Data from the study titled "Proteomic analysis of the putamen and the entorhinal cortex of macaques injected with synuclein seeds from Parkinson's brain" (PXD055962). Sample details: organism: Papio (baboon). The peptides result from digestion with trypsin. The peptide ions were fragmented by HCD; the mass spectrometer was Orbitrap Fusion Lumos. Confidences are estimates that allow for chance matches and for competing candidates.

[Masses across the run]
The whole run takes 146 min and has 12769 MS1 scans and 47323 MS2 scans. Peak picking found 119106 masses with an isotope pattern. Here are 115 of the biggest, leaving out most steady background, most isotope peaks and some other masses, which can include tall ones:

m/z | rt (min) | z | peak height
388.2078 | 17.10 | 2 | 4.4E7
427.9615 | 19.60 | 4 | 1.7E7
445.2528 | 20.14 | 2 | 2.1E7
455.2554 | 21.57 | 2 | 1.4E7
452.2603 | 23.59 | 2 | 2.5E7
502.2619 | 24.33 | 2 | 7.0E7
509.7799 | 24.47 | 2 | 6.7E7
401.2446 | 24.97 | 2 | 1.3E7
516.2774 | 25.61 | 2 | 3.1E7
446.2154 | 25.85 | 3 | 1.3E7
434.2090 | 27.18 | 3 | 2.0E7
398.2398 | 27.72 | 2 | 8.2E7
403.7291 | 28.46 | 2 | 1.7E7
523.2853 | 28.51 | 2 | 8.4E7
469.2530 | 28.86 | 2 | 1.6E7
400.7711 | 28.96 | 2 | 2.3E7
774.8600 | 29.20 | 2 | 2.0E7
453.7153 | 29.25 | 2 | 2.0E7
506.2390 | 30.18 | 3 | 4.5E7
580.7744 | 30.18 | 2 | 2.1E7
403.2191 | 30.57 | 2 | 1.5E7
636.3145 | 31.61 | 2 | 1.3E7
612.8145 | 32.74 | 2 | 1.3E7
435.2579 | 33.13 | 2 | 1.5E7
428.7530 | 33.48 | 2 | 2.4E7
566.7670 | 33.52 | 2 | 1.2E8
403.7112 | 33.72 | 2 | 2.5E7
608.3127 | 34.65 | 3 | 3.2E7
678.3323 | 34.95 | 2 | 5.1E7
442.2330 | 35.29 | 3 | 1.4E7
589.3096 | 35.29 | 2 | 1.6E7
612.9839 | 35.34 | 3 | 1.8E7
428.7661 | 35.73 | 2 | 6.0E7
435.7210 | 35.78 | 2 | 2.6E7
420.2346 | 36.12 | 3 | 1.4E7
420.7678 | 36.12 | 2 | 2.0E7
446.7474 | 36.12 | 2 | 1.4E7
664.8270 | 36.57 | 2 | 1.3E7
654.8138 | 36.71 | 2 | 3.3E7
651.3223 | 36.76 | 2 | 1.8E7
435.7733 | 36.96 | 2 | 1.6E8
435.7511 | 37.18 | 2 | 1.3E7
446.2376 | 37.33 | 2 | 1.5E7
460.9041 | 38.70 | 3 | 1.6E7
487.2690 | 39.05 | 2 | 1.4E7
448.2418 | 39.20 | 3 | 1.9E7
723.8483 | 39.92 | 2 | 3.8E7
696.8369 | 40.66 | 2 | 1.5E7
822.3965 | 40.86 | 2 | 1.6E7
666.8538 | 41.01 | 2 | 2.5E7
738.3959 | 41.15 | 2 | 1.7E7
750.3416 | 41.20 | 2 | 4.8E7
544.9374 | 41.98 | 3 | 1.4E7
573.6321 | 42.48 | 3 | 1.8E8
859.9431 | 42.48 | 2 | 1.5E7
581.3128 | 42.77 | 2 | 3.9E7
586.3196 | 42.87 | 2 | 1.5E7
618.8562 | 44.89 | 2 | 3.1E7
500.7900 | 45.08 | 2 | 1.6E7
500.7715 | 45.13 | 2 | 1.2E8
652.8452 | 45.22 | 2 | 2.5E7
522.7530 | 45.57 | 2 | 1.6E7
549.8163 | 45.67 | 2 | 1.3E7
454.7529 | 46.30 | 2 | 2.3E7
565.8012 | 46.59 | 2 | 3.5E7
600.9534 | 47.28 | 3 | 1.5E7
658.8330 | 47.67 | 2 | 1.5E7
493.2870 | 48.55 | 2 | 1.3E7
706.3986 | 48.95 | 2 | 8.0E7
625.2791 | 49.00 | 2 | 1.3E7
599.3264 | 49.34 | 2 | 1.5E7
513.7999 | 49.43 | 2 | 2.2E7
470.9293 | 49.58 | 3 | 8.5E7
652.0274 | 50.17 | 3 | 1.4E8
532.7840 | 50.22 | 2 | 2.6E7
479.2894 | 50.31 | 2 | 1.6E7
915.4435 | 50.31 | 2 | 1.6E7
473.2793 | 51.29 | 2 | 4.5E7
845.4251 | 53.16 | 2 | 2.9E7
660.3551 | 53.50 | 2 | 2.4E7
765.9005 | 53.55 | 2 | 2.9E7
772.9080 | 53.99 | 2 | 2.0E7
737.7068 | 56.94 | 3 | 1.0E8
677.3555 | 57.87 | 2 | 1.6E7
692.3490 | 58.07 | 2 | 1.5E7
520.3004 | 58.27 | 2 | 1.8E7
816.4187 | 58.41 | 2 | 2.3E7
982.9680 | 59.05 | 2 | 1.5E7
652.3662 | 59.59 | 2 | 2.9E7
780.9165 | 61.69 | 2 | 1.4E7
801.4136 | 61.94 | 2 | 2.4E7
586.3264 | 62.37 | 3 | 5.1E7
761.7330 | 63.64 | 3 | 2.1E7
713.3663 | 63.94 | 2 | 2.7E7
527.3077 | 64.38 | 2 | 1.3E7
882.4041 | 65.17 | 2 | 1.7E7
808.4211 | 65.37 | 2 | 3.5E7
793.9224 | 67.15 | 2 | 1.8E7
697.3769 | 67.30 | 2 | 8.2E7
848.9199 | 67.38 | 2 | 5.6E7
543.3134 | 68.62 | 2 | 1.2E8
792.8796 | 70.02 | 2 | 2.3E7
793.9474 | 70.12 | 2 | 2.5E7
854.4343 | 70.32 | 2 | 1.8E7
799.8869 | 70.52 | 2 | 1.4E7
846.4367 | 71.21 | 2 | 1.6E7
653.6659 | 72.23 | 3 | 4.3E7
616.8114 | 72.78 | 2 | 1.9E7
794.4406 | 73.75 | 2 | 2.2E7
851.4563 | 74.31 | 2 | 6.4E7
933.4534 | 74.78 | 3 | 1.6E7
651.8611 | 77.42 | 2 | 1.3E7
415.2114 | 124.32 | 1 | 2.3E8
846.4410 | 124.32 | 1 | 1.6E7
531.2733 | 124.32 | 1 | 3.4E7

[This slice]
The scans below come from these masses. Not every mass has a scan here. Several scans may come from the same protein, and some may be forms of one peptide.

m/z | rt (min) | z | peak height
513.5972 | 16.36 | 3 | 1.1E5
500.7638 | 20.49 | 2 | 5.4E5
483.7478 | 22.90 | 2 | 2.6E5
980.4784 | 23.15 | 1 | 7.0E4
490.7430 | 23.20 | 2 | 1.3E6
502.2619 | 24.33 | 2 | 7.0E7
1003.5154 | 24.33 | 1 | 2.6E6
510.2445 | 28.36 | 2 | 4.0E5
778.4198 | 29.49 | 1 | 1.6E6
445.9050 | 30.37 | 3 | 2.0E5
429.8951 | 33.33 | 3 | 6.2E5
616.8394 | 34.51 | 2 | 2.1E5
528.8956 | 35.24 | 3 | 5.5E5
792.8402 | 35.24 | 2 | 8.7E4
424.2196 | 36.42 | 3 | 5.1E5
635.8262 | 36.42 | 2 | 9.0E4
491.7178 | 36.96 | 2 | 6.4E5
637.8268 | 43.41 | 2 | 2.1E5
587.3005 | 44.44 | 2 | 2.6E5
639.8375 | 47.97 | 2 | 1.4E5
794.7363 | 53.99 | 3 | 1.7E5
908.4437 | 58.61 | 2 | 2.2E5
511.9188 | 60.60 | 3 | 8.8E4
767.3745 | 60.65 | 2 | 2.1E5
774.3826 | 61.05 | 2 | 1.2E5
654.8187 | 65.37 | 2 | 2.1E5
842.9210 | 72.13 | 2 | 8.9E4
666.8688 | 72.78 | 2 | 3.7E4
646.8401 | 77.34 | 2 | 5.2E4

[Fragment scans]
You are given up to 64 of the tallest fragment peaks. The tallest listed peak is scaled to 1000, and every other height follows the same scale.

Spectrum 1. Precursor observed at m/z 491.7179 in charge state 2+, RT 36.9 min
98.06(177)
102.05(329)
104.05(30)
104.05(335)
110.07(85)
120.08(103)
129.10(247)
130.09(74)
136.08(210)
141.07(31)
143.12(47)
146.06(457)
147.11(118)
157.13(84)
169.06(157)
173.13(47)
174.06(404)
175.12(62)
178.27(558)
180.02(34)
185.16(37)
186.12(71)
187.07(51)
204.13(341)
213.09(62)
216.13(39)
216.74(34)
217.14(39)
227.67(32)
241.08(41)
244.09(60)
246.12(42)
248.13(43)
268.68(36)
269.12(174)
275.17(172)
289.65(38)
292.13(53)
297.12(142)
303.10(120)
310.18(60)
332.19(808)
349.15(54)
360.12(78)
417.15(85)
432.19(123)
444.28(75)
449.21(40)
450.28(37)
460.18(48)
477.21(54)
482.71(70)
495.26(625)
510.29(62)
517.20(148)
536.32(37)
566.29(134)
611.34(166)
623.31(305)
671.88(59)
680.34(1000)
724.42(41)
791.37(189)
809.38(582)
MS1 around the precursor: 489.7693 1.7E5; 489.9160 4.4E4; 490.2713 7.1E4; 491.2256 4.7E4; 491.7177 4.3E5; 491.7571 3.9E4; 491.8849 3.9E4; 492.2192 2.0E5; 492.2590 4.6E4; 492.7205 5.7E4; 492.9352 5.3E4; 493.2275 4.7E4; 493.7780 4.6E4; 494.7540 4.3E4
Call: [Acetyl]-MEGGAYGAGK (99%)
Peak annotations: 102.05 -> Imm-E, 104.05 -> Imm-M, 129.10 -> y1-H2O, 130.09 -> y1-NH3, 136.08 -> Imm-Y, 146.06 -> a1, 147.11 -> y1, 169.06 -> int EG-H2O, 174.06 -> b1, 186.12 -> y2-H2O, 187.07 -> int EG, 204.13 -> y2, 244.09 -> int EGG, 248.13 -> y5^2, 275.17 -> y3, 292.13 -> int GAY, 303.10 -> b2, 332.19 -> y4, 349.15 -> int GGAY, 360.12 -> b3, 417.15 -> b4, 482.71 -> prec-H2O^2, 495.26 -> y5, 566.29 -> y6, 623.31 -> y7, 680.34 -> y8, 791.37 -> y9-H2O, 809.38 -> y9

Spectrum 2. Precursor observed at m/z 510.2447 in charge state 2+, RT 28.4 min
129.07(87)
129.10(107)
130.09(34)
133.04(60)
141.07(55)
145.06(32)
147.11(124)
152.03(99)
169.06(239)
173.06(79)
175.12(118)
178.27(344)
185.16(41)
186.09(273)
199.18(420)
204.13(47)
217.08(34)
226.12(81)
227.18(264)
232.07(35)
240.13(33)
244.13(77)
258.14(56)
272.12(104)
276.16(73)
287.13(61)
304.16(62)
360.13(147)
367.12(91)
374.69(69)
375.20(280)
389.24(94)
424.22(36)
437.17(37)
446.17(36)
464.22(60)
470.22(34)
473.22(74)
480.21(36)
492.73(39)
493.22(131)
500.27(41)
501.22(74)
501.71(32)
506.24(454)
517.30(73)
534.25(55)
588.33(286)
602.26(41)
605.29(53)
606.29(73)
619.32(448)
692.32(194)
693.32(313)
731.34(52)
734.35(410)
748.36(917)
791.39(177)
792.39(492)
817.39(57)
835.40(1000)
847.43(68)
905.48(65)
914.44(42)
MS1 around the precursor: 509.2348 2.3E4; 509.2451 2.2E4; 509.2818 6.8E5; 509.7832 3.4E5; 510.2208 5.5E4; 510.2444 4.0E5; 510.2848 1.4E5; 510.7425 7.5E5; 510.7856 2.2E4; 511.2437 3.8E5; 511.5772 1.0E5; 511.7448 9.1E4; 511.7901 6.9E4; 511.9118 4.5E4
Call: DGVC[Carbamidomethyl]AQIEK (99%)
Peak annotations: 129.10 -> y1-H2O, 130.09 -> y1-NH3, 133.04 -> Imm-C(cam), 145.06 -> a2, 147.11 -> y1, 173.06 -> b2, 244.13 -> a3, 258.14 -> y2-H2O, 272.12 -> b3, 276.16 -> y2, 360.13 -> int C[Carbamidomethyl]AQ, 374.69 -> y6^2, 389.24 -> y3, 424.22 -> y7^2, 500.27 -> y4-NH3, 517.30 -> y4, 588.33 -> y5, 731.34 -> y6-NH3, 748.36 -> y6, 847.43 -> y7
Another precursor seems to contribute: GQTDLMAER (2+, m/z 510.74): 175.12 -> y1, 186.09 -> b2, 287.13 -> b3, 304.16 -> y2, 375.20 -> y3, 506.24 -> y4, 619.32 -> y5, 734.35 -> y6, 835.40 -> y7

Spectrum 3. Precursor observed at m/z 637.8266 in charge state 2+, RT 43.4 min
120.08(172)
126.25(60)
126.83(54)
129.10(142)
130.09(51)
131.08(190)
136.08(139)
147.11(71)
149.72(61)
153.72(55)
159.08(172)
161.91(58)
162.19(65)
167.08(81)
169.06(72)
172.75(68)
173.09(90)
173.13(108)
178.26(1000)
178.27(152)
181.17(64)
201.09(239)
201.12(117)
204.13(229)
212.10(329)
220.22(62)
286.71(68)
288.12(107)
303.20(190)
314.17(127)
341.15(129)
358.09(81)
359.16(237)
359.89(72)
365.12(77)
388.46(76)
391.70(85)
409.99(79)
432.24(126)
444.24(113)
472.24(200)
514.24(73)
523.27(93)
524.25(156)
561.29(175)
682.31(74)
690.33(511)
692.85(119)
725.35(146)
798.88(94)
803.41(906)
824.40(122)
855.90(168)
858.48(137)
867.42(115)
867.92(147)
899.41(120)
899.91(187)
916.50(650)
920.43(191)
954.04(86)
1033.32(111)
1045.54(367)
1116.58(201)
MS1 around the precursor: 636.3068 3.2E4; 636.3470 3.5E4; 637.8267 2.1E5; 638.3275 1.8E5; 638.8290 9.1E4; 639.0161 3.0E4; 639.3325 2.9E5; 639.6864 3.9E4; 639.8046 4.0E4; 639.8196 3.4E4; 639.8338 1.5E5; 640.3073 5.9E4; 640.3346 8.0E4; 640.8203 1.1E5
Call: ASAELIEEEVGK (99%)
Peak annotations: 129.10 -> y1-H2O, 130.09 -> y1-NH3, 131.08 -> a2, 147.11 -> y1, 159.08 -> b2, 173.09 -> int AE-CO, 201.09 -> int AE, 204.13 -> y2, 212.10 -> b3-H2O, 288.12 -> int SAE, 303.20 -> y3, 314.17 -> int AEL, 341.15 -> b4-H2O, 359.16 -> b4, 432.24 -> y4, 444.24 -> a5, 472.24 -> b5, 523.27 -> y9^2, 561.29 -> y5, 690.33 -> y6, 803.41 -> y7, 916.50 -> y8, 1045.54 -> y9, 1116.58 -> y10

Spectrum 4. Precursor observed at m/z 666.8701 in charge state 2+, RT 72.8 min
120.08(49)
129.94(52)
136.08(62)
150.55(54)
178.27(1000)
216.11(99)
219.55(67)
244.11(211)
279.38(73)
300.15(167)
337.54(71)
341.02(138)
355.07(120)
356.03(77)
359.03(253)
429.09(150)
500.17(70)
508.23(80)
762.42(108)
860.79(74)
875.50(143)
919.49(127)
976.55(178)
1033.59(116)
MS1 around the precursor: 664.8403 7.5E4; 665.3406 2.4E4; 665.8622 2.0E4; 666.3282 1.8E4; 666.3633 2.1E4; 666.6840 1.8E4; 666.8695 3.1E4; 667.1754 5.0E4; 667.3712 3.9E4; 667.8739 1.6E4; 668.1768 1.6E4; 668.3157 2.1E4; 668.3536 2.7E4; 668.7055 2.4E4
Call: GWLTISNIGIMK (90%)
Peak annotations: 216.11 -> a2, 244.11 -> b2, 762.42 -> y7, 875.50 -> y8, 976.55 -> y9

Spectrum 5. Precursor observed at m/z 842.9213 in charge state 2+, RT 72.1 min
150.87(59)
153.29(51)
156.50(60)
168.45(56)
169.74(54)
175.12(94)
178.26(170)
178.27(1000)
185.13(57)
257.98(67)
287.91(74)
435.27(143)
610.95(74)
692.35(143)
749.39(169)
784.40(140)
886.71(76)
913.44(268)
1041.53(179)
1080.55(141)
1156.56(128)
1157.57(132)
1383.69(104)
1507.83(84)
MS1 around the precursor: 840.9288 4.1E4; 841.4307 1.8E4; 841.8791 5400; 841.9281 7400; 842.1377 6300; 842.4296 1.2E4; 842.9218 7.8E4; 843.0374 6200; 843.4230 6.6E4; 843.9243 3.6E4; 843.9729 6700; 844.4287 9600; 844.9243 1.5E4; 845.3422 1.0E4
Call: MGIGGLDKEFSDIFR (99%)
Peak annotations: 175.12 -> y1, 435.27 -> y3, 692.35 -> y12^2, 784.40 -> y6, 913.44 -> y7, 1041.53 -> y8, 1156.56 -> y9, 1157.57 -> y9 isotope, 1383.69 -> y12

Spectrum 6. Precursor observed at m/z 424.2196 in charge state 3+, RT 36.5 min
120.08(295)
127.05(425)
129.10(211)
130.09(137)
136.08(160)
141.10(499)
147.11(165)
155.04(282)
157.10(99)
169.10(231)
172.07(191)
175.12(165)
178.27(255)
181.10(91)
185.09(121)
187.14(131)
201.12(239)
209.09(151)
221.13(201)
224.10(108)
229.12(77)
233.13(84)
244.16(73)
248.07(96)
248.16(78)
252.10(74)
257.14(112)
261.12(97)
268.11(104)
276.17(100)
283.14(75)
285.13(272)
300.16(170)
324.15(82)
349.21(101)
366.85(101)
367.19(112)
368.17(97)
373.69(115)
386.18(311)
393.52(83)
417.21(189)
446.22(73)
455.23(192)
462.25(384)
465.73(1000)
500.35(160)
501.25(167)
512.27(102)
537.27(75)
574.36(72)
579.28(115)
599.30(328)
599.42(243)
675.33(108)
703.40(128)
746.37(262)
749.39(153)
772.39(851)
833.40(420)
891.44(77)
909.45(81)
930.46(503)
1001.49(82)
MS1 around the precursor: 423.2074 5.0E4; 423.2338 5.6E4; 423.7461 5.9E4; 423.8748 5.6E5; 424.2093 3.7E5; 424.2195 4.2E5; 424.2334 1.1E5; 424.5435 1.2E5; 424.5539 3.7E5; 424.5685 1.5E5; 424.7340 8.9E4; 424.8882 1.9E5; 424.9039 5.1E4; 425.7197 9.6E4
Call: ITFHPYYTTK (99%)
Peak annotations: 120.08 -> Imm-F, 129.10 -> y1-H2O, 130.09 -> y1-NH3, 136.08 -> Imm-Y, 147.11 -> y1, 187.14 -> a2, 248.16 -> y2, 349.21 -> y3, 368.17 -> int TFH-H2O, 386.18 -> int TFH, 446.22 -> y7-H2O^2, 455.23 -> y7^2, 512.27 -> y4, 579.28 -> y9^2, 675.33 -> y5, 772.39 -> y6, 891.44 -> y7-H2O, 909.45 -> y7
Another precursor seems to contribute: GNPAPSFHWTR (3+, m/z 423.87): 172.07 -> b2, 175.12 -> y1, 276.17 -> y2, 462.25 -> y3, 599.30 -> y4, 746.37 -> y5, 833.40 -> y6, 930.46 -> y7, 1001.49 -> y8

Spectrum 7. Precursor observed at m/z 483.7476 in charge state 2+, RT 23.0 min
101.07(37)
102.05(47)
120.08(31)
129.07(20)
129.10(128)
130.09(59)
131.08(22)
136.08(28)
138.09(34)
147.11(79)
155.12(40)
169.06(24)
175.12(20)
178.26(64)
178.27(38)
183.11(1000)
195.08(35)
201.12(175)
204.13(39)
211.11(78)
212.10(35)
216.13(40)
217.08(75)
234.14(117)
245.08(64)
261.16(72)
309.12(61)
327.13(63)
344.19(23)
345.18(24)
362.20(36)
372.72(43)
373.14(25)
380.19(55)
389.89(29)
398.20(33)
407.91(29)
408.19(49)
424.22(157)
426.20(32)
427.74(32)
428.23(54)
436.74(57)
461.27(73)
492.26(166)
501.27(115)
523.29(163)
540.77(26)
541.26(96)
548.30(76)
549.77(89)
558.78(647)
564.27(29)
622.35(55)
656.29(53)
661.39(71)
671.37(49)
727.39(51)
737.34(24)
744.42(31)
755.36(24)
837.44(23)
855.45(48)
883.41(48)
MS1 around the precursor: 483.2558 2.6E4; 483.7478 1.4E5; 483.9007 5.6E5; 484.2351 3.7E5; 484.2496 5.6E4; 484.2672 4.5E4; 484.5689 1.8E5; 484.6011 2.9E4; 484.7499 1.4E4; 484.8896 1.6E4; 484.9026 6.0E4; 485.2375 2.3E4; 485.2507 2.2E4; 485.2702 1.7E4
Call: EGGTVVYGGK (99%)
Peak annotations: 102.05 -> a1, 129.10 -> y1-H2O, 130.09 -> y1-NH3, 136.08 -> Imm-Y, 147.11 -> y1, 169.06 -> b2-H2O, 204.13 -> y2, 261.16 -> y3, 327.13 -> b4-H2O, 362.20 -> y7^2, 424.22 -> y4, 426.20 -> b5-H2O, 523.29 -> y5, 622.35 -> y6, 837.44 -> y9

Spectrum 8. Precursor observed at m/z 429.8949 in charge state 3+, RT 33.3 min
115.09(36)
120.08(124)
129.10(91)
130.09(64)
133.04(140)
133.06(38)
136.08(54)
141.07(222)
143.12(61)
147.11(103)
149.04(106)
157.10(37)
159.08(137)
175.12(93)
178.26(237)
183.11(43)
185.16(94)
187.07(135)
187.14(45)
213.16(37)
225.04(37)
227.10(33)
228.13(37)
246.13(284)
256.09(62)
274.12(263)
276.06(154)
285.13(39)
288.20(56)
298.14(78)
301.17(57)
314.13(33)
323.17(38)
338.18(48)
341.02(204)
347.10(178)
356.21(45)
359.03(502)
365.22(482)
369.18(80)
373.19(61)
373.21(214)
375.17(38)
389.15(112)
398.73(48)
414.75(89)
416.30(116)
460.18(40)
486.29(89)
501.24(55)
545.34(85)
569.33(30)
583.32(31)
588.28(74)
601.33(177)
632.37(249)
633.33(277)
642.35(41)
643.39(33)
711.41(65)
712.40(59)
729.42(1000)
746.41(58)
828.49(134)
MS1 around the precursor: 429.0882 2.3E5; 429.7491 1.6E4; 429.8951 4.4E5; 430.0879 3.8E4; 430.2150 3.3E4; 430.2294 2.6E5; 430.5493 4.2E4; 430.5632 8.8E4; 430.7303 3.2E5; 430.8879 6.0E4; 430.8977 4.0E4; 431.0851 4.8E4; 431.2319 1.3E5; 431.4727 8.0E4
Call: ADC[Carbamidomethyl]LVPSEIRK (99%)
Peak annotations: 129.10 -> y1-H2O, 130.09 -> y1-NH3, 133.04 -> Imm-C(cam), 147.11 -> y1, 159.08 -> a2, 187.07 -> b2, 314.13 -> int PSE, 347.10 -> b3, 356.21 -> y6-H2O^2, 365.22 -> y6^2, 373.19 -> int C[Carbamidomethyl]LV, 389.15 -> int DC[Carbamidomethyl]L, 414.75 -> y7^2, 416.30 -> y3, 460.18 -> b4, 545.34 -> y4, 583.32 -> int PSEIR, 632.37 -> y5, 711.41 -> y6-H2O, 712.40 -> y6-NH3, 729.42 -> y6, 828.49 -> y7
Another precursor seems to contribute: GGIM[Oxidation]LPEK (2+, m/z 430.73): 228.13 -> b3, 373.21 -> y3, 375.17 -> b4, 486.29 -> y4, 633.33 -> y5, 746.41 -> y6

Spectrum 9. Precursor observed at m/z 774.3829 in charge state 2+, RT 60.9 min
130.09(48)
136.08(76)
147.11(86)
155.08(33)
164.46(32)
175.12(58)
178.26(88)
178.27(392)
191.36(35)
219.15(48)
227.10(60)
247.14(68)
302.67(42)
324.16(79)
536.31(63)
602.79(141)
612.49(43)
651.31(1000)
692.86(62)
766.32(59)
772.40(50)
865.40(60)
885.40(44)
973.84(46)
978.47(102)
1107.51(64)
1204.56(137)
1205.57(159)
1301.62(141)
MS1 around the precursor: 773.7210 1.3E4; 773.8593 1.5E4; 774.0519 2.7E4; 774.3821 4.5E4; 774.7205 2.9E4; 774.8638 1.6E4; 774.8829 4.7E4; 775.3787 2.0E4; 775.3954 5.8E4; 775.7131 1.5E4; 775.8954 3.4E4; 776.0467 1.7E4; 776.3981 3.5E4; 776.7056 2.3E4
Call: VFPPEIVE[Methyl]QMGC[Carbamidomethyl]K (80%); another sequence or form (20%)
Peak annotations: 130.09 -> y1-NH3, 147.11 -> y1, 219.15 -> a2, 227.10 -> int PE, 247.14 -> b2, 324.16 -> int PPE, 536.31 -> int PPEIV, 602.79 -> y10^2, 651.31 -> y11^2, 766.32 -> y6, 865.40 -> y7, 978.47 -> y8, 1107.51 -> y9, 1204.56 -> y10, 1205.57 -> y10 isotope, 1301.62 -> y11

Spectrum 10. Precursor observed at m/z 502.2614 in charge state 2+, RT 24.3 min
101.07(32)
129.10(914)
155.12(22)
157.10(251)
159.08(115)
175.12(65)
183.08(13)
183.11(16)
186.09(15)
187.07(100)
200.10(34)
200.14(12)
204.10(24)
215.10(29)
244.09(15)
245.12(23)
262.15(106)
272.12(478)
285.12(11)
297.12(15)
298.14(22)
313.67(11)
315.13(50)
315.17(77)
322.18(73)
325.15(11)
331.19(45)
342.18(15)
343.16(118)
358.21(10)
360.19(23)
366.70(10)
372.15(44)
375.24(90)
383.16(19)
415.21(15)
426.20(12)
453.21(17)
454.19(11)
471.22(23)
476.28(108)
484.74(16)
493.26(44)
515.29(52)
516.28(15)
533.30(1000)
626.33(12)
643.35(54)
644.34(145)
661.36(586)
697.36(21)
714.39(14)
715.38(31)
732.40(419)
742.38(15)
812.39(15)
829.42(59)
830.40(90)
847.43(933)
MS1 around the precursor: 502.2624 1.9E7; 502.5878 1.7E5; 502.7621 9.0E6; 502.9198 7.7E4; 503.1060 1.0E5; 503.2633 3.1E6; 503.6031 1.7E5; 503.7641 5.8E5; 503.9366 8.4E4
Call: GVDAQGTLSR (99%)
Peak annotations: 101.07 -> Imm-Q, 129.10 -> a2, 157.10 -> b2, 159.08 -> int GT, 175.12 -> y1, 186.09 -> int QG, 187.07 -> int DA, 200.10 -> int AQ, 215.10 -> int VD, 245.12 -> y2-NH3, 262.15 -> y2, 272.12 -> b3, 315.13 -> int DAQ, 315.17 -> a4, 322.18 -> y6-H2O^2, 325.15 -> b4-H2O, 331.19 -> y6^2, 343.16 -> b4, 358.21 -> y3-NH3, 366.70 -> y7^2, 372.15 -> int DAQG, 375.24 -> y3, 415.21 -> y8-H2O^2, 453.21 -> b5-H2O, 454.19 -> b5-NH3, 471.22 -> b5, 476.28 -> y4, 493.26 -> prec-H2O^2, 515.29 -> y5-H2O, 516.28 -> y5-NH3, 533.30 -> y5, 643.35 -> y6-H2O, 644.34 -> y6-NH3, 661.36 -> y6, 714.39 -> y7-H2O, 715.38 -> y7-NH3, 732.40 -> y7, 830.40 -> y8-NH3, 847.43 -> y8

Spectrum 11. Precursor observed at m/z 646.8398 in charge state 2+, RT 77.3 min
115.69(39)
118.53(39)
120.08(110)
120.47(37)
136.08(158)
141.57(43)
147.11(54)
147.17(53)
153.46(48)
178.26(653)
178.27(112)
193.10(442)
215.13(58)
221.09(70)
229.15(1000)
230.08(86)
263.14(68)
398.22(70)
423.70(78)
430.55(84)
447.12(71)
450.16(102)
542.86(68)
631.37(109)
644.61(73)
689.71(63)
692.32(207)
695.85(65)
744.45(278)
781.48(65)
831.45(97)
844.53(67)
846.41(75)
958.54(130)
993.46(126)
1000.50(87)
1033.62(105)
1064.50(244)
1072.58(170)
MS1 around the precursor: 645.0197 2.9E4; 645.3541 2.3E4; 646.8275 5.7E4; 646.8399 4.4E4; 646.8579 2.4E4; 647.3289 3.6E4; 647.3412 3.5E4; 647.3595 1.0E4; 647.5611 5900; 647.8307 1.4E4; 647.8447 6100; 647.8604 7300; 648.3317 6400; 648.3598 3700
Call: GYNDVIEELLK (99%)
Peak annotations: 136.08 -> Imm-Y, 147.11 -> y1, 193.10 -> a2, 221.09 -> b2, 450.16 -> b4, 631.37 -> y5, 744.45 -> y6, 958.54 -> y8, 1072.58 -> y9

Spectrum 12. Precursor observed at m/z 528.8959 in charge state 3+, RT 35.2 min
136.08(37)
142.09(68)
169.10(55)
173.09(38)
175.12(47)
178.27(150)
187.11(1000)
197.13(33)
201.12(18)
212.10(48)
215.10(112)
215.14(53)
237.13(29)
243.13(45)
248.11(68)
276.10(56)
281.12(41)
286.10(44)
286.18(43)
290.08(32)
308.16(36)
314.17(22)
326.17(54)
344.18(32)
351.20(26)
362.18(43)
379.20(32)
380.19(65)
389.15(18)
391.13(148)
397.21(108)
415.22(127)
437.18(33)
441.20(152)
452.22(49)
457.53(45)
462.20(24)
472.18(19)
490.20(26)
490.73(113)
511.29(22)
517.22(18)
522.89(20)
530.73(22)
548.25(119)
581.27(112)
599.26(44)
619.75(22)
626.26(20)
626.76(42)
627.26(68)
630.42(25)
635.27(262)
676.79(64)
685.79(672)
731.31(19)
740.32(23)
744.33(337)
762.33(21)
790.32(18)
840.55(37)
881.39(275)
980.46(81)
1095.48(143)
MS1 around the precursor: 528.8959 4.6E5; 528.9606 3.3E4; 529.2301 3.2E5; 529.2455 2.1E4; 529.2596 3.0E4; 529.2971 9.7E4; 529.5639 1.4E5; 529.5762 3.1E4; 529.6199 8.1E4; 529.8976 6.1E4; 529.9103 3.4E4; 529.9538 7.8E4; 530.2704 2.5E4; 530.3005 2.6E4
Call: DVTC[Propionamide]DVHYENYR (90%)
Peak annotations: 136.08 -> Imm-Y, 175.12 -> y1, 187.11 -> a2, 201.12 -> int VT, 215.10 -> b2, 237.13 -> int VH, 248.11 -> int TC[Propionamide]-CO, 276.10 -> int TC[Propionamide], 290.08 -> int C[Propionamide]D, 389.15 -> int C[Propionamide]DV, 391.13 -> int TC[Propionamide]D, 441.20 -> y6^2, 452.22 -> y3, 457.53 -> y10^3, 462.20 -> a4, 472.18 -> b4-H2O, 490.20 -> b4, 490.73 -> y7^2, 522.89 -> prec-H2O^3, 548.25 -> y8^2, 581.27 -> y4, 626.26 -> y9-H2O^2, 626.76 -> y9-NH3^2, 635.27 -> y9^2, 676.79 -> y10-H2O^2, 685.79 -> y10^2, 744.33 -> y5, 881.39 -> y6, 980.46 -> y7, 1095.48 -> y8

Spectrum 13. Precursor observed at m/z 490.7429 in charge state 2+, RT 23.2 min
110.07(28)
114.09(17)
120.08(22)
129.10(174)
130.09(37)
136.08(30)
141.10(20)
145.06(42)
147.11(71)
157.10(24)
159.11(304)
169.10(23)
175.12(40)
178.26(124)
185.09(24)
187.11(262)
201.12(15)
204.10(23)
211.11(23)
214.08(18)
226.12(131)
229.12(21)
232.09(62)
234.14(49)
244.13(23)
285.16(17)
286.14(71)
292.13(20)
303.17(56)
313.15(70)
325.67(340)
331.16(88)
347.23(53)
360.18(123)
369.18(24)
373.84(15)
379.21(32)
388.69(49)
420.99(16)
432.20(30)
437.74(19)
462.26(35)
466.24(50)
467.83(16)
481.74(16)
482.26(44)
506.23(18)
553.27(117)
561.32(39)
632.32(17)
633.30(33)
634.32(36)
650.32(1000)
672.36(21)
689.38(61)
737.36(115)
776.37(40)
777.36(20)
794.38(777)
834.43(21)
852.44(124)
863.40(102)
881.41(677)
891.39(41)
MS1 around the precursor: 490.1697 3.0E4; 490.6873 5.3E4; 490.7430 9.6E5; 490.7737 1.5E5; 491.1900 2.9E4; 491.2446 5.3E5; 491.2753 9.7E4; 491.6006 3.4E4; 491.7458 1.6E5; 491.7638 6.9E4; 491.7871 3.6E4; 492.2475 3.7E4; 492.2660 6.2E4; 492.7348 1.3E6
Call: VSGSPSSGFR (99%)
Peak annotations: 120.08 -> Imm-F, 145.06 -> int SG, 157.10 -> int SP-CO, 159.11 -> a2, 169.10 -> b2-H2O, 175.12 -> y1, 185.09 -> int SP, 187.11 -> b2, 214.08 -> int SGS-H2O, 226.12 -> b3-H2O, 232.09 -> int SGS, 244.13 -> b3, 292.13 -> int SGF, 303.17 -> a4, 313.15 -> b4-H2O, 325.67 -> y6^2, 331.16 -> b4, 360.18 -> y7-H2O^2, 369.18 -> y7^2, 379.21 -> y3, 388.69 -> y8-H2O^2, 432.20 -> y9-H2O^2, 466.24 -> y4, 481.74 -> prec-H2O^2, 553.27 -> y5, 632.32 -> y6-H2O, 633.30 -> y6-NH3, 650.32 -> y6, 737.36 -> y7, 776.37 -> y8-H2O, 794.38 -> y8, 863.40 -> y9-H2O, 881.41 -> y9
Another precursor seems to contribute: KYQVDLSK (2+, m/z 490.77): 147.11 -> y1, 234.14 -> y2, 347.23 -> y3, 462.26 -> y4, 561.32 -> y5, 634.32 -> b5, 689.38 -> y6, 834.43 -> b7, 852.44 -> y7

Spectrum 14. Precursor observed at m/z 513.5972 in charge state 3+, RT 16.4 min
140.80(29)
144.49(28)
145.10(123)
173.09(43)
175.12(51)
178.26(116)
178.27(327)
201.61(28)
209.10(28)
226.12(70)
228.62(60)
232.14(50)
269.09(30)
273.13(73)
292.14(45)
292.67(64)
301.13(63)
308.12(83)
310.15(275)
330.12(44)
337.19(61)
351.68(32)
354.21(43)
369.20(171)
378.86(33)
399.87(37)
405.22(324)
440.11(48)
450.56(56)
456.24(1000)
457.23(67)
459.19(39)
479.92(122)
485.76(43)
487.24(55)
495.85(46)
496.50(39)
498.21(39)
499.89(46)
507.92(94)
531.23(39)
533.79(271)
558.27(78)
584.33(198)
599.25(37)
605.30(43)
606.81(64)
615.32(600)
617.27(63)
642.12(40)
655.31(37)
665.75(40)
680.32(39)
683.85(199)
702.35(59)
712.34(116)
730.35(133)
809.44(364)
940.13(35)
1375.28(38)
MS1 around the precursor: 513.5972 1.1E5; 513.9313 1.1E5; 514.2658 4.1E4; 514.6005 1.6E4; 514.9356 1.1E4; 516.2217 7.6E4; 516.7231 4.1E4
Call: TAHYGSLPQKSHGR (99%)
Peak annotations: 145.10 -> a2, 173.09 -> b2, 175.12 -> y1, 209.10 -> int AH, 226.12 -> int PQ, 228.62 -> y4^2, 232.14 -> y2, 273.13 -> int HY-CO, 292.14 -> b3-H2O, 292.67 -> y5^2, 301.13 -> int HY, 308.12 -> int YGS, 310.15 -> b3, 354.21 -> int PQK, 369.20 -> y3, 405.22 -> y7^2, 456.24 -> y4, 479.92 -> y13^3, 507.92 -> prec-NH3^3, 533.79 -> y10^2, 584.33 -> y5, 599.25 -> b6-H2O, 606.81 -> y11-NH3^2, 615.32 -> y11^2, 617.27 -> b6, 683.85 -> y12^2, 702.35 -> a7, 712.34 -> b7-H2O, 730.35 -> b7, 809.44 -> y7

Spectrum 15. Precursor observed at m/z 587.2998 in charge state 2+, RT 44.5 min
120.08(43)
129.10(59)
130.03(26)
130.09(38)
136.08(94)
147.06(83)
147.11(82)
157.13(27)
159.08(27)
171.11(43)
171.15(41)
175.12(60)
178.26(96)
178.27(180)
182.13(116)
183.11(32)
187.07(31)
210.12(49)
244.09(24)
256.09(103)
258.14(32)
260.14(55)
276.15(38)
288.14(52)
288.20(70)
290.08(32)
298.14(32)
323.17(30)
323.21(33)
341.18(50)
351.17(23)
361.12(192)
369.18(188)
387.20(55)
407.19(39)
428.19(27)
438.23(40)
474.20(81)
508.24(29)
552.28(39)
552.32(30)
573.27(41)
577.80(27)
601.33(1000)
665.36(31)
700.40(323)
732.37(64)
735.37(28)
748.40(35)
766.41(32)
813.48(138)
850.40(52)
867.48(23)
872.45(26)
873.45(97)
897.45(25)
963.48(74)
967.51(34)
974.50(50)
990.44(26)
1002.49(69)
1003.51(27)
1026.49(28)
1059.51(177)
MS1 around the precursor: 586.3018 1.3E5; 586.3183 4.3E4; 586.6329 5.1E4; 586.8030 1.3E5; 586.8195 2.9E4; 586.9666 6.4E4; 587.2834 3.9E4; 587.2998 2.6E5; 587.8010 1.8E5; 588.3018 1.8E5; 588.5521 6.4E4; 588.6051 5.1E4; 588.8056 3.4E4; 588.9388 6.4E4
Call: ADC[Propionamide]LVPSEIR (90%)
Peak annotations: 159.08 -> a2, 175.12 -> y1, 187.07 -> b2, 260.14 -> int C[Propionamide]L-CO, 288.14 -> int C[Propionamide]L, 288.20 -> y2, 290.08 -> int DC[Propionamide], 361.12 -> b3, 387.20 -> int C[Propionamide]LV, 474.20 -> b4, 573.27 -> b5, 601.33 -> y5, 700.40 -> y6, 813.48 -> y7

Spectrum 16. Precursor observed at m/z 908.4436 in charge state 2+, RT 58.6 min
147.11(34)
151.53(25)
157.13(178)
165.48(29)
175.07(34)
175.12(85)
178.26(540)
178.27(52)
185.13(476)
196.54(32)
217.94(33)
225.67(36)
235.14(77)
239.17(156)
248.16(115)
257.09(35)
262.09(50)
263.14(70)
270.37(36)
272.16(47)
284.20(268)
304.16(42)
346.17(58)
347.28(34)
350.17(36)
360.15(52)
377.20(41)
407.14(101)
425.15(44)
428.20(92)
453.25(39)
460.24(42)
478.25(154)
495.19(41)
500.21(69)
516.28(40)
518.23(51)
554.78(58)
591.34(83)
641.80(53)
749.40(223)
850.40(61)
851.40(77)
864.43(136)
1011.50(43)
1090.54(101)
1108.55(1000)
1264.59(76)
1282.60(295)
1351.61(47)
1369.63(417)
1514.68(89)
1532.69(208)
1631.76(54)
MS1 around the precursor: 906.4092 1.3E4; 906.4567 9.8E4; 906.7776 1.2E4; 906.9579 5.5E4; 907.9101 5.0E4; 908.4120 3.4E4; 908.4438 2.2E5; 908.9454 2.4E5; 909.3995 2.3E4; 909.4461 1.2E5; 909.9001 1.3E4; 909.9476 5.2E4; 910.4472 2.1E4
Call: IAVYSC[Propionamide]PFDGTITETK (90%)
Peak annotations: 147.11 -> y1, 157.13 -> a2, 185.13 -> b2, 235.14 -> int VY-CO, 248.16 -> y2, 262.09 -> int SC[Propionamide], 263.14 -> int VY, 272.16 -> int GTI, 284.20 -> b3, 350.17 -> int VYS, 360.15 -> int PFD, 377.20 -> y3, 407.14 -> int YSC[Propionamide]-H2O, 425.15 -> int YSC[Propionamide], 460.24 -> y4-H2O, 478.25 -> y4, 516.28 -> b5-H2O, 518.23 -> int PFDGT, 554.78 -> y10^2, 591.34 -> y5, 641.80 -> y11^2, 749.40 -> y7, 864.43 -> y8, 1011.50 -> y9, 1090.54 -> y10-H2O, 1108.55 -> y10, 1264.59 -> y11-H2O, 1282.60 -> y11, 1351.61 -> y12-H2O, 1369.63 -> y12, 1514.68 -> y13-H2O, 1532.69 -> y13, 1631.76 -> y14

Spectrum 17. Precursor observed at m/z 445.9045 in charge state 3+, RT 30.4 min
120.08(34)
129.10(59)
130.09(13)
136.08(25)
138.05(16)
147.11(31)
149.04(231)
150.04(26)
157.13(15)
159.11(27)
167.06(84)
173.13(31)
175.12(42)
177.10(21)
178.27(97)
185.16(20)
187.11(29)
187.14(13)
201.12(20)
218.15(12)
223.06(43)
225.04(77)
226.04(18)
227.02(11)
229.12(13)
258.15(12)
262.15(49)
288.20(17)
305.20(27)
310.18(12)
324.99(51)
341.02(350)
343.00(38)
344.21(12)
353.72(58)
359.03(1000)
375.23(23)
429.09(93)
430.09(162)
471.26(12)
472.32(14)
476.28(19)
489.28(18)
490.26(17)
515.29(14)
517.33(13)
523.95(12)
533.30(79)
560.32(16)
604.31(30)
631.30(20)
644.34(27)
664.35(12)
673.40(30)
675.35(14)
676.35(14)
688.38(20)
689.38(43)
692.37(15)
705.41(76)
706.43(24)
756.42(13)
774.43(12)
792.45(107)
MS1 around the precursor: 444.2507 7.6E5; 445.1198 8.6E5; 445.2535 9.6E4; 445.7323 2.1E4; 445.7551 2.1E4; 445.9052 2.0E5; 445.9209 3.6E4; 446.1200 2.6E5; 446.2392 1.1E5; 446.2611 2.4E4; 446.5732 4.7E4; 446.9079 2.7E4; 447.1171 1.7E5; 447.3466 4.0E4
Against scan 10, this peptide measures about 332.18 Da heavier. Recurring here: that scan's y1, y2, y3, y4 and y5. Moved by the same mass: that scan's b2 to 489.28 (b5 here), b3 to 604.31 (b6 here), b4 to 675.35 (b7 here).
Call: GFKGVDAQGTLSR (90%)
Peak annotations: 120.08 -> Imm-F, 175.12 -> y1, 177.10 -> a2, 258.15 -> y5-H2O^2, 262.15 -> y2, 305.20 -> a3, 375.23 -> y3, 476.28 -> y4, 489.28 -> b5, 515.29 -> y5-H2O, 533.30 -> y5, 604.31 -> b6, 644.34 -> y6-NH3, 675.35 -> b7

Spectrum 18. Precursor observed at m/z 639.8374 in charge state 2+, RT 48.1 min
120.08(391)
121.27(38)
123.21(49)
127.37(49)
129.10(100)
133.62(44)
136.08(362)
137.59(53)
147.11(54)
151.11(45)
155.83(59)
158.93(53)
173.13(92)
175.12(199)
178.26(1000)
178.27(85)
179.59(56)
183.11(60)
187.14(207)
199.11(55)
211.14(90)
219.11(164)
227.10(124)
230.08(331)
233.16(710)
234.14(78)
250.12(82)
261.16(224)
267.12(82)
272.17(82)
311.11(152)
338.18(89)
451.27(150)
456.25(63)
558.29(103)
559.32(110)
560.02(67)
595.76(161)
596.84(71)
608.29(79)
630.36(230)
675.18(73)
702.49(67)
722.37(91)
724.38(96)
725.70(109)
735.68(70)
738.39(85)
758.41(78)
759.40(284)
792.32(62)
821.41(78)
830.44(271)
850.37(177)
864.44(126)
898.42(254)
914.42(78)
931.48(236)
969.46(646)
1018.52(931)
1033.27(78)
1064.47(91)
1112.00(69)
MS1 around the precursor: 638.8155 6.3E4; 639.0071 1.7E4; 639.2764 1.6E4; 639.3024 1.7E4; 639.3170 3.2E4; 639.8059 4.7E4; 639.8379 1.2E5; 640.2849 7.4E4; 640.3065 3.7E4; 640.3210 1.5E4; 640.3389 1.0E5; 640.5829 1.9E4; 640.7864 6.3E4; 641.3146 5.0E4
Call: FLSTAEAAALER (99%)
Peak annotations: 120.08 -> Imm-F, 175.12 -> y1, 233.16 -> a2, 261.16 -> b2, 559.32 -> y5, 630.36 -> y6, 759.40 -> y7, 830.44 -> y8, 931.48 -> y9, 1018.52 -> y10

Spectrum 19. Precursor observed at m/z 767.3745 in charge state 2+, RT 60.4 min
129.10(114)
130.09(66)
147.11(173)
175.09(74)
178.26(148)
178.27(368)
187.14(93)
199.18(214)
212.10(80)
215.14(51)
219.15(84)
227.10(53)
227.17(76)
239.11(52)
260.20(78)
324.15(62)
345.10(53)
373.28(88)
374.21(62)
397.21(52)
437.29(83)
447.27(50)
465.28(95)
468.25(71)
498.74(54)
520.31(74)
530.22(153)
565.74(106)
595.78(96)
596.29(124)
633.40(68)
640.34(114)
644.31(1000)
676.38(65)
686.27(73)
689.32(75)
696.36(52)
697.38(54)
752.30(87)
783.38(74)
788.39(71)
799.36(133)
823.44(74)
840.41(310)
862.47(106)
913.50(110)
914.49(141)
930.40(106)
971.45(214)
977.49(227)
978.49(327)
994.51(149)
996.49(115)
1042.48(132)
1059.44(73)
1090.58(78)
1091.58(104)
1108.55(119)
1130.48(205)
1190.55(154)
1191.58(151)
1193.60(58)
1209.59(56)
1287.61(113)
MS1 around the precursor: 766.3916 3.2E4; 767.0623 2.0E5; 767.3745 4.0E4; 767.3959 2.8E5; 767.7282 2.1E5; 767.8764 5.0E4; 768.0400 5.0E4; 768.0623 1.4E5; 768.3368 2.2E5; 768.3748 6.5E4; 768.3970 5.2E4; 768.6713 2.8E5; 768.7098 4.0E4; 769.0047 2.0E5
Call: VFPPEIVEQMGC[Carbamidomethyl]K (90%)
Peak annotations: 129.10 -> y1-H2O, 130.09 -> y1-NH3, 147.11 -> y1, 219.15 -> a2, 324.15 -> int PPE, 595.78 -> y10^2, 644.31 -> y11^2, 696.36 -> int PEIVEQ, 752.30 -> y6, 1190.55 -> y10, 1209.59 -> b11-H2O, 1287.61 -> y11
Another precursor seems to contribute: IITHPNFNGNTLDNDIM[Oxidation]LIK (3+, m/z 767.06): 227.17 -> b2, 260.20 -> y2, 373.28 -> y3, 465.28 -> b4, 520.31 -> y4, 633.40 -> y5, 676.38 -> b6, 823.44 -> b7, 862.47 -> y7, 977.49 -> y8, 994.51 -> b9, 1090.58 -> y9, 1108.55 -> b10

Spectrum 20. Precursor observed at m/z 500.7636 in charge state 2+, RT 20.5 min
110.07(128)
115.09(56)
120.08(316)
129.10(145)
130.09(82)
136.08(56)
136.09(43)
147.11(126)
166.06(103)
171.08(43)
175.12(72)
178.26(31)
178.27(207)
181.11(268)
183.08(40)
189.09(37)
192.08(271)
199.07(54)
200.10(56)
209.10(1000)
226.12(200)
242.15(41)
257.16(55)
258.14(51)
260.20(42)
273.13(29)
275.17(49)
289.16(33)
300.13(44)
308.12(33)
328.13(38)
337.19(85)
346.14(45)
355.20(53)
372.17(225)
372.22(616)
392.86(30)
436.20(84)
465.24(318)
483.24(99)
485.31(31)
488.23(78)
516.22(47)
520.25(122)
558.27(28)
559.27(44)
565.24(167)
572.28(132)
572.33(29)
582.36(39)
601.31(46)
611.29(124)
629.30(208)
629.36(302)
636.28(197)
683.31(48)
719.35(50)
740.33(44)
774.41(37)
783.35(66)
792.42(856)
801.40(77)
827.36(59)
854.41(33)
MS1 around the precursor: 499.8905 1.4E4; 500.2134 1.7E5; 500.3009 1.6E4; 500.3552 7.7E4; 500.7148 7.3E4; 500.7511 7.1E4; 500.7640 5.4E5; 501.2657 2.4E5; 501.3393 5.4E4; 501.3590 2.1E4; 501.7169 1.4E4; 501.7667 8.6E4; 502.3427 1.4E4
Call: AHYGSLPQK (99%)
Peak annotations: 110.07 -> Imm-H, 129.10 -> y1-H2O, 130.09 -> y1-NH3, 136.08 -> Imm-Y, 147.11 -> y1, 181.11 -> a2, 209.10 -> b2, 226.12 -> int PQ, 257.16 -> y2-H2O, 258.14 -> y2-NH3, 275.17 -> y2, 308.12 -> int YGS, 355.20 -> y3-NH3, 372.17 -> b3, 372.22 -> y3, 465.24 -> y8^2, 485.31 -> y4, 516.22 -> b5, 601.31 -> a6, 611.29 -> b6-H2O, 629.30 -> b6, 629.36 -> y6, 774.41 -> y7-H2O, 792.42 -> y7, 854.41 -> b8

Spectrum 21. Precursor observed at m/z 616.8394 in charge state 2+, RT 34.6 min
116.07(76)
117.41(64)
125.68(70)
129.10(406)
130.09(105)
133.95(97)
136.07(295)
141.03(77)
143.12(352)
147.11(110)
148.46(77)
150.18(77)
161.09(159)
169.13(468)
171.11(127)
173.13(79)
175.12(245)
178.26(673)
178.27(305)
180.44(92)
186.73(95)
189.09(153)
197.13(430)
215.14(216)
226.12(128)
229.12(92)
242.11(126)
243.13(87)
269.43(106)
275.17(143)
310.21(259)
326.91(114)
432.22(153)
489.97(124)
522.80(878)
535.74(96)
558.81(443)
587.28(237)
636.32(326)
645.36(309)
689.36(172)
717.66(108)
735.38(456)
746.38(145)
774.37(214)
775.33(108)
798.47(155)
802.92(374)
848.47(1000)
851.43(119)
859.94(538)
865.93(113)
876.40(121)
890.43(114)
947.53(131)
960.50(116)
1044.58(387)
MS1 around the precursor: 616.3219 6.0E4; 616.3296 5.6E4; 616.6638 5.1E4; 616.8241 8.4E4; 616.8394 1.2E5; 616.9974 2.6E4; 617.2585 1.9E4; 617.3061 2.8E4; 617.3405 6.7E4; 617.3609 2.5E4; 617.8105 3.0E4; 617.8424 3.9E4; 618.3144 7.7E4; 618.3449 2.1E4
Call: STPVIVSATTEK (99%)
Peak annotations: 129.10 -> y1-H2O, 130.09 -> y1-NH3, 147.11 -> y1, 161.09 -> a2, 189.09 -> b2, 310.21 -> int PVI, 522.80 -> y10^2, 636.32 -> y6, 735.38 -> y7, 848.47 -> y8, 947.53 -> y9, 1044.58 -> y10

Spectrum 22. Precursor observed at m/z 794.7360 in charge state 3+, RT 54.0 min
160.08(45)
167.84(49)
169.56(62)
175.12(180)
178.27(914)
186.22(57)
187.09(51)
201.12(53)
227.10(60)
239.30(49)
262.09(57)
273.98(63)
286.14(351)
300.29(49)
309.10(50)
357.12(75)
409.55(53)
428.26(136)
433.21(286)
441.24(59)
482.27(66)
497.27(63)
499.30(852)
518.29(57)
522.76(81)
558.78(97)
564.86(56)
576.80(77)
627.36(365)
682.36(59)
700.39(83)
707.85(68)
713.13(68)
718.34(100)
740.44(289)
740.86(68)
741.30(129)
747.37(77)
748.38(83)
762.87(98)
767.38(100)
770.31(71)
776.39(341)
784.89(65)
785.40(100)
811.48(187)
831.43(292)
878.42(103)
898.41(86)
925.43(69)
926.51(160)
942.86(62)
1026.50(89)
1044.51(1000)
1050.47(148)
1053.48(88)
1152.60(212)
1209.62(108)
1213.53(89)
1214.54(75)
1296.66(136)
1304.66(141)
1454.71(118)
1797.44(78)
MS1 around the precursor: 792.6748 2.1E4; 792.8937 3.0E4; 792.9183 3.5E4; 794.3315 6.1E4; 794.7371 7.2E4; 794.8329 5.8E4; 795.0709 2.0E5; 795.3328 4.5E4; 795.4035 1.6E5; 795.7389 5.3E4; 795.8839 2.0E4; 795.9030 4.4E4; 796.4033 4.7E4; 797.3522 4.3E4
Call: MKEESLLPGTSGPEDALQPVQR (99%)
Peak annotations: 175.12 -> y1, 482.27 -> y4-NH3, 499.30 -> y4, 576.80 -> y10^2, 627.36 -> y5, 718.34 -> b6, 740.44 -> y6, 767.38 -> y15-H2O^2, 776.39 -> y15^2, 811.48 -> y7, 831.43 -> b7, 878.42 -> b17^2, 926.51 -> y8, 1152.60 -> y10, 1209.62 -> y11, 1296.66 -> y12, 1454.71 -> y14

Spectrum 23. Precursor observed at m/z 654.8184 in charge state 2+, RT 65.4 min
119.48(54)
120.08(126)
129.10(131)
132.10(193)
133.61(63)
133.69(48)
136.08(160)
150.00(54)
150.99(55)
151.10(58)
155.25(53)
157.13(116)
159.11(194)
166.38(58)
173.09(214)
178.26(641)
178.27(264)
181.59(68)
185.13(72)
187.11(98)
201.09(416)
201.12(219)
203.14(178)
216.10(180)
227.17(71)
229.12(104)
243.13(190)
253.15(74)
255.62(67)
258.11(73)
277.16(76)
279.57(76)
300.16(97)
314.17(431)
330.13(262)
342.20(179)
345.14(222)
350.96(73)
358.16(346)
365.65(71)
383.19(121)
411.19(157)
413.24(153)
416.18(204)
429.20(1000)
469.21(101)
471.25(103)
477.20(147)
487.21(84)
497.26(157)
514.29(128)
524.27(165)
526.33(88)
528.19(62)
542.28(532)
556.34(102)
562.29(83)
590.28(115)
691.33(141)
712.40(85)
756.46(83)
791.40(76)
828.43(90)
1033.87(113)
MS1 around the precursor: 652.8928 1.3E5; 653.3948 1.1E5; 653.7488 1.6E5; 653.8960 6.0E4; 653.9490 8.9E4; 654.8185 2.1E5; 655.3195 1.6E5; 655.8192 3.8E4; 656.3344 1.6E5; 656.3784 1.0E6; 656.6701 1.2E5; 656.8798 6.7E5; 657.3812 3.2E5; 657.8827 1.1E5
Call: AEEFLTASQEAL (99%)
Peak annotations: 120.08 -> Imm-F, 132.10 -> y1, 173.09 -> a2, 185.13 -> y2-H2O, 201.09 -> b2, 203.14 -> y2, 314.17 -> y3-H2O, 330.13 -> b3, 345.14 -> int SQE, 416.18 -> int ASQE, 477.20 -> b4, 562.29 -> a5, 590.28 -> b5, 691.33 -> b6

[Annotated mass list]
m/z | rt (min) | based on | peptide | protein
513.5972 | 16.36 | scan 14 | TAHYGSLPQKSHGR | MBP
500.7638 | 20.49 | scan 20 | AHYGSLPQK | MBP
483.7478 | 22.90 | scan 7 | EGGTVVYGGK | ALDH7A1
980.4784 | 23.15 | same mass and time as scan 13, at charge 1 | VSGSPSSGFR | NEFM
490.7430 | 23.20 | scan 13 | VSGSPSSGFR | NEFM
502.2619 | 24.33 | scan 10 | GVDAQGTLSR | MBP
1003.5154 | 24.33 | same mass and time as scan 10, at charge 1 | GVDAQGTLSR | MBP
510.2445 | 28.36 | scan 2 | DGVC[Carbamidomethyl]AQIEK | CAMKV
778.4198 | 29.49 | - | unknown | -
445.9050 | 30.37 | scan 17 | GFKGVDAQGTLSR | MBP
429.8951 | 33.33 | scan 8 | ADC[Carbamidomethyl]LVPSEIRK | Septin (A0A2I3ND30)
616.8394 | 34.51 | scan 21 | STPVIVSATTEK | AKAP12
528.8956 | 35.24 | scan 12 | DVTC[Propionamide]DVHYENYR | Septin (A0A2I3ND30)
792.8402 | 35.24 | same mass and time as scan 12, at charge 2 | DVTC[Propionamide]DVHYENYR | Septin (A0A2I3ND30)
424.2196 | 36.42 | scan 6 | ITFHPYYTTK | cytb
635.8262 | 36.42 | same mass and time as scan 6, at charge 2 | ITFHPYYTTK | cytb
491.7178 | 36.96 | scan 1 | [Acetyl]-MEGGAYGAGK | SYNGR1
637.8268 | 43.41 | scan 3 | ASAELIEEEVGK | HARS1
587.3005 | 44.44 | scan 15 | ADC[Propionamide]LVPSEIR | Septin (A0A2I3ND30)
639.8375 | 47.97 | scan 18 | FLSTAEAAALER | YJEFN3
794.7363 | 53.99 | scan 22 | MKEESLLPGTSGPEDALQPVQR | AKAP12
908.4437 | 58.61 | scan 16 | IAVYSC[Propionamide]PFDGTITETK | CCT8
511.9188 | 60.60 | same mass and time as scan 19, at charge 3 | VFPPEIVEQMGC[Carbamidomethyl]K | NSF
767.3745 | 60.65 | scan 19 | VFPPEIVEQMGC[Carbamidomethyl]K | NSF
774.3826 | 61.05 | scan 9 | VFPPEIVE[Methyl]QMGC[Carbamidomethyl]K (uncertain) | NSF, if the peptide is right
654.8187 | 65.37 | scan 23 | AEEFLTASQEAL | PPP2R5D
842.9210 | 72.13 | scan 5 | MGIGGLDKEFSDIFR | NSF
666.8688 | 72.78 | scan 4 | GWLTISNIGIMK | DNM3
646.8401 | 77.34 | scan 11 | GYNDVIEELLK | ANKRD29

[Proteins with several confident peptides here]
- Scans 5 and 19: 2 peptides of Vesicle-fusing ATPase (NSF, A0A096P679, Papio anubis). These scans cover residues 230-244 and 251-263 of its 756 residues. Scan 9 may belong here too.
- Scans 8, 12 and 15: 3 peptides of Septin (A0A2I3ND30, Papio anubis). These scans cover residues 200-210 and 306-317 of its 378 residues.
- Scans 10, 14, 17 and 20: 4 peptides of Myelin basic protein (MBP, A0A8I5NVH2, Papio anubis). These scans cover residues 239-252 and 313-325 of its 343 residues.
- Scans 21 and 22: 2 peptides of A-kinase anchoring protein 12 (AKAP12, A0A2I3LMR5, Papio anubis). These scans cover residues 945-966 and 1378-1389 of its 1678 residues.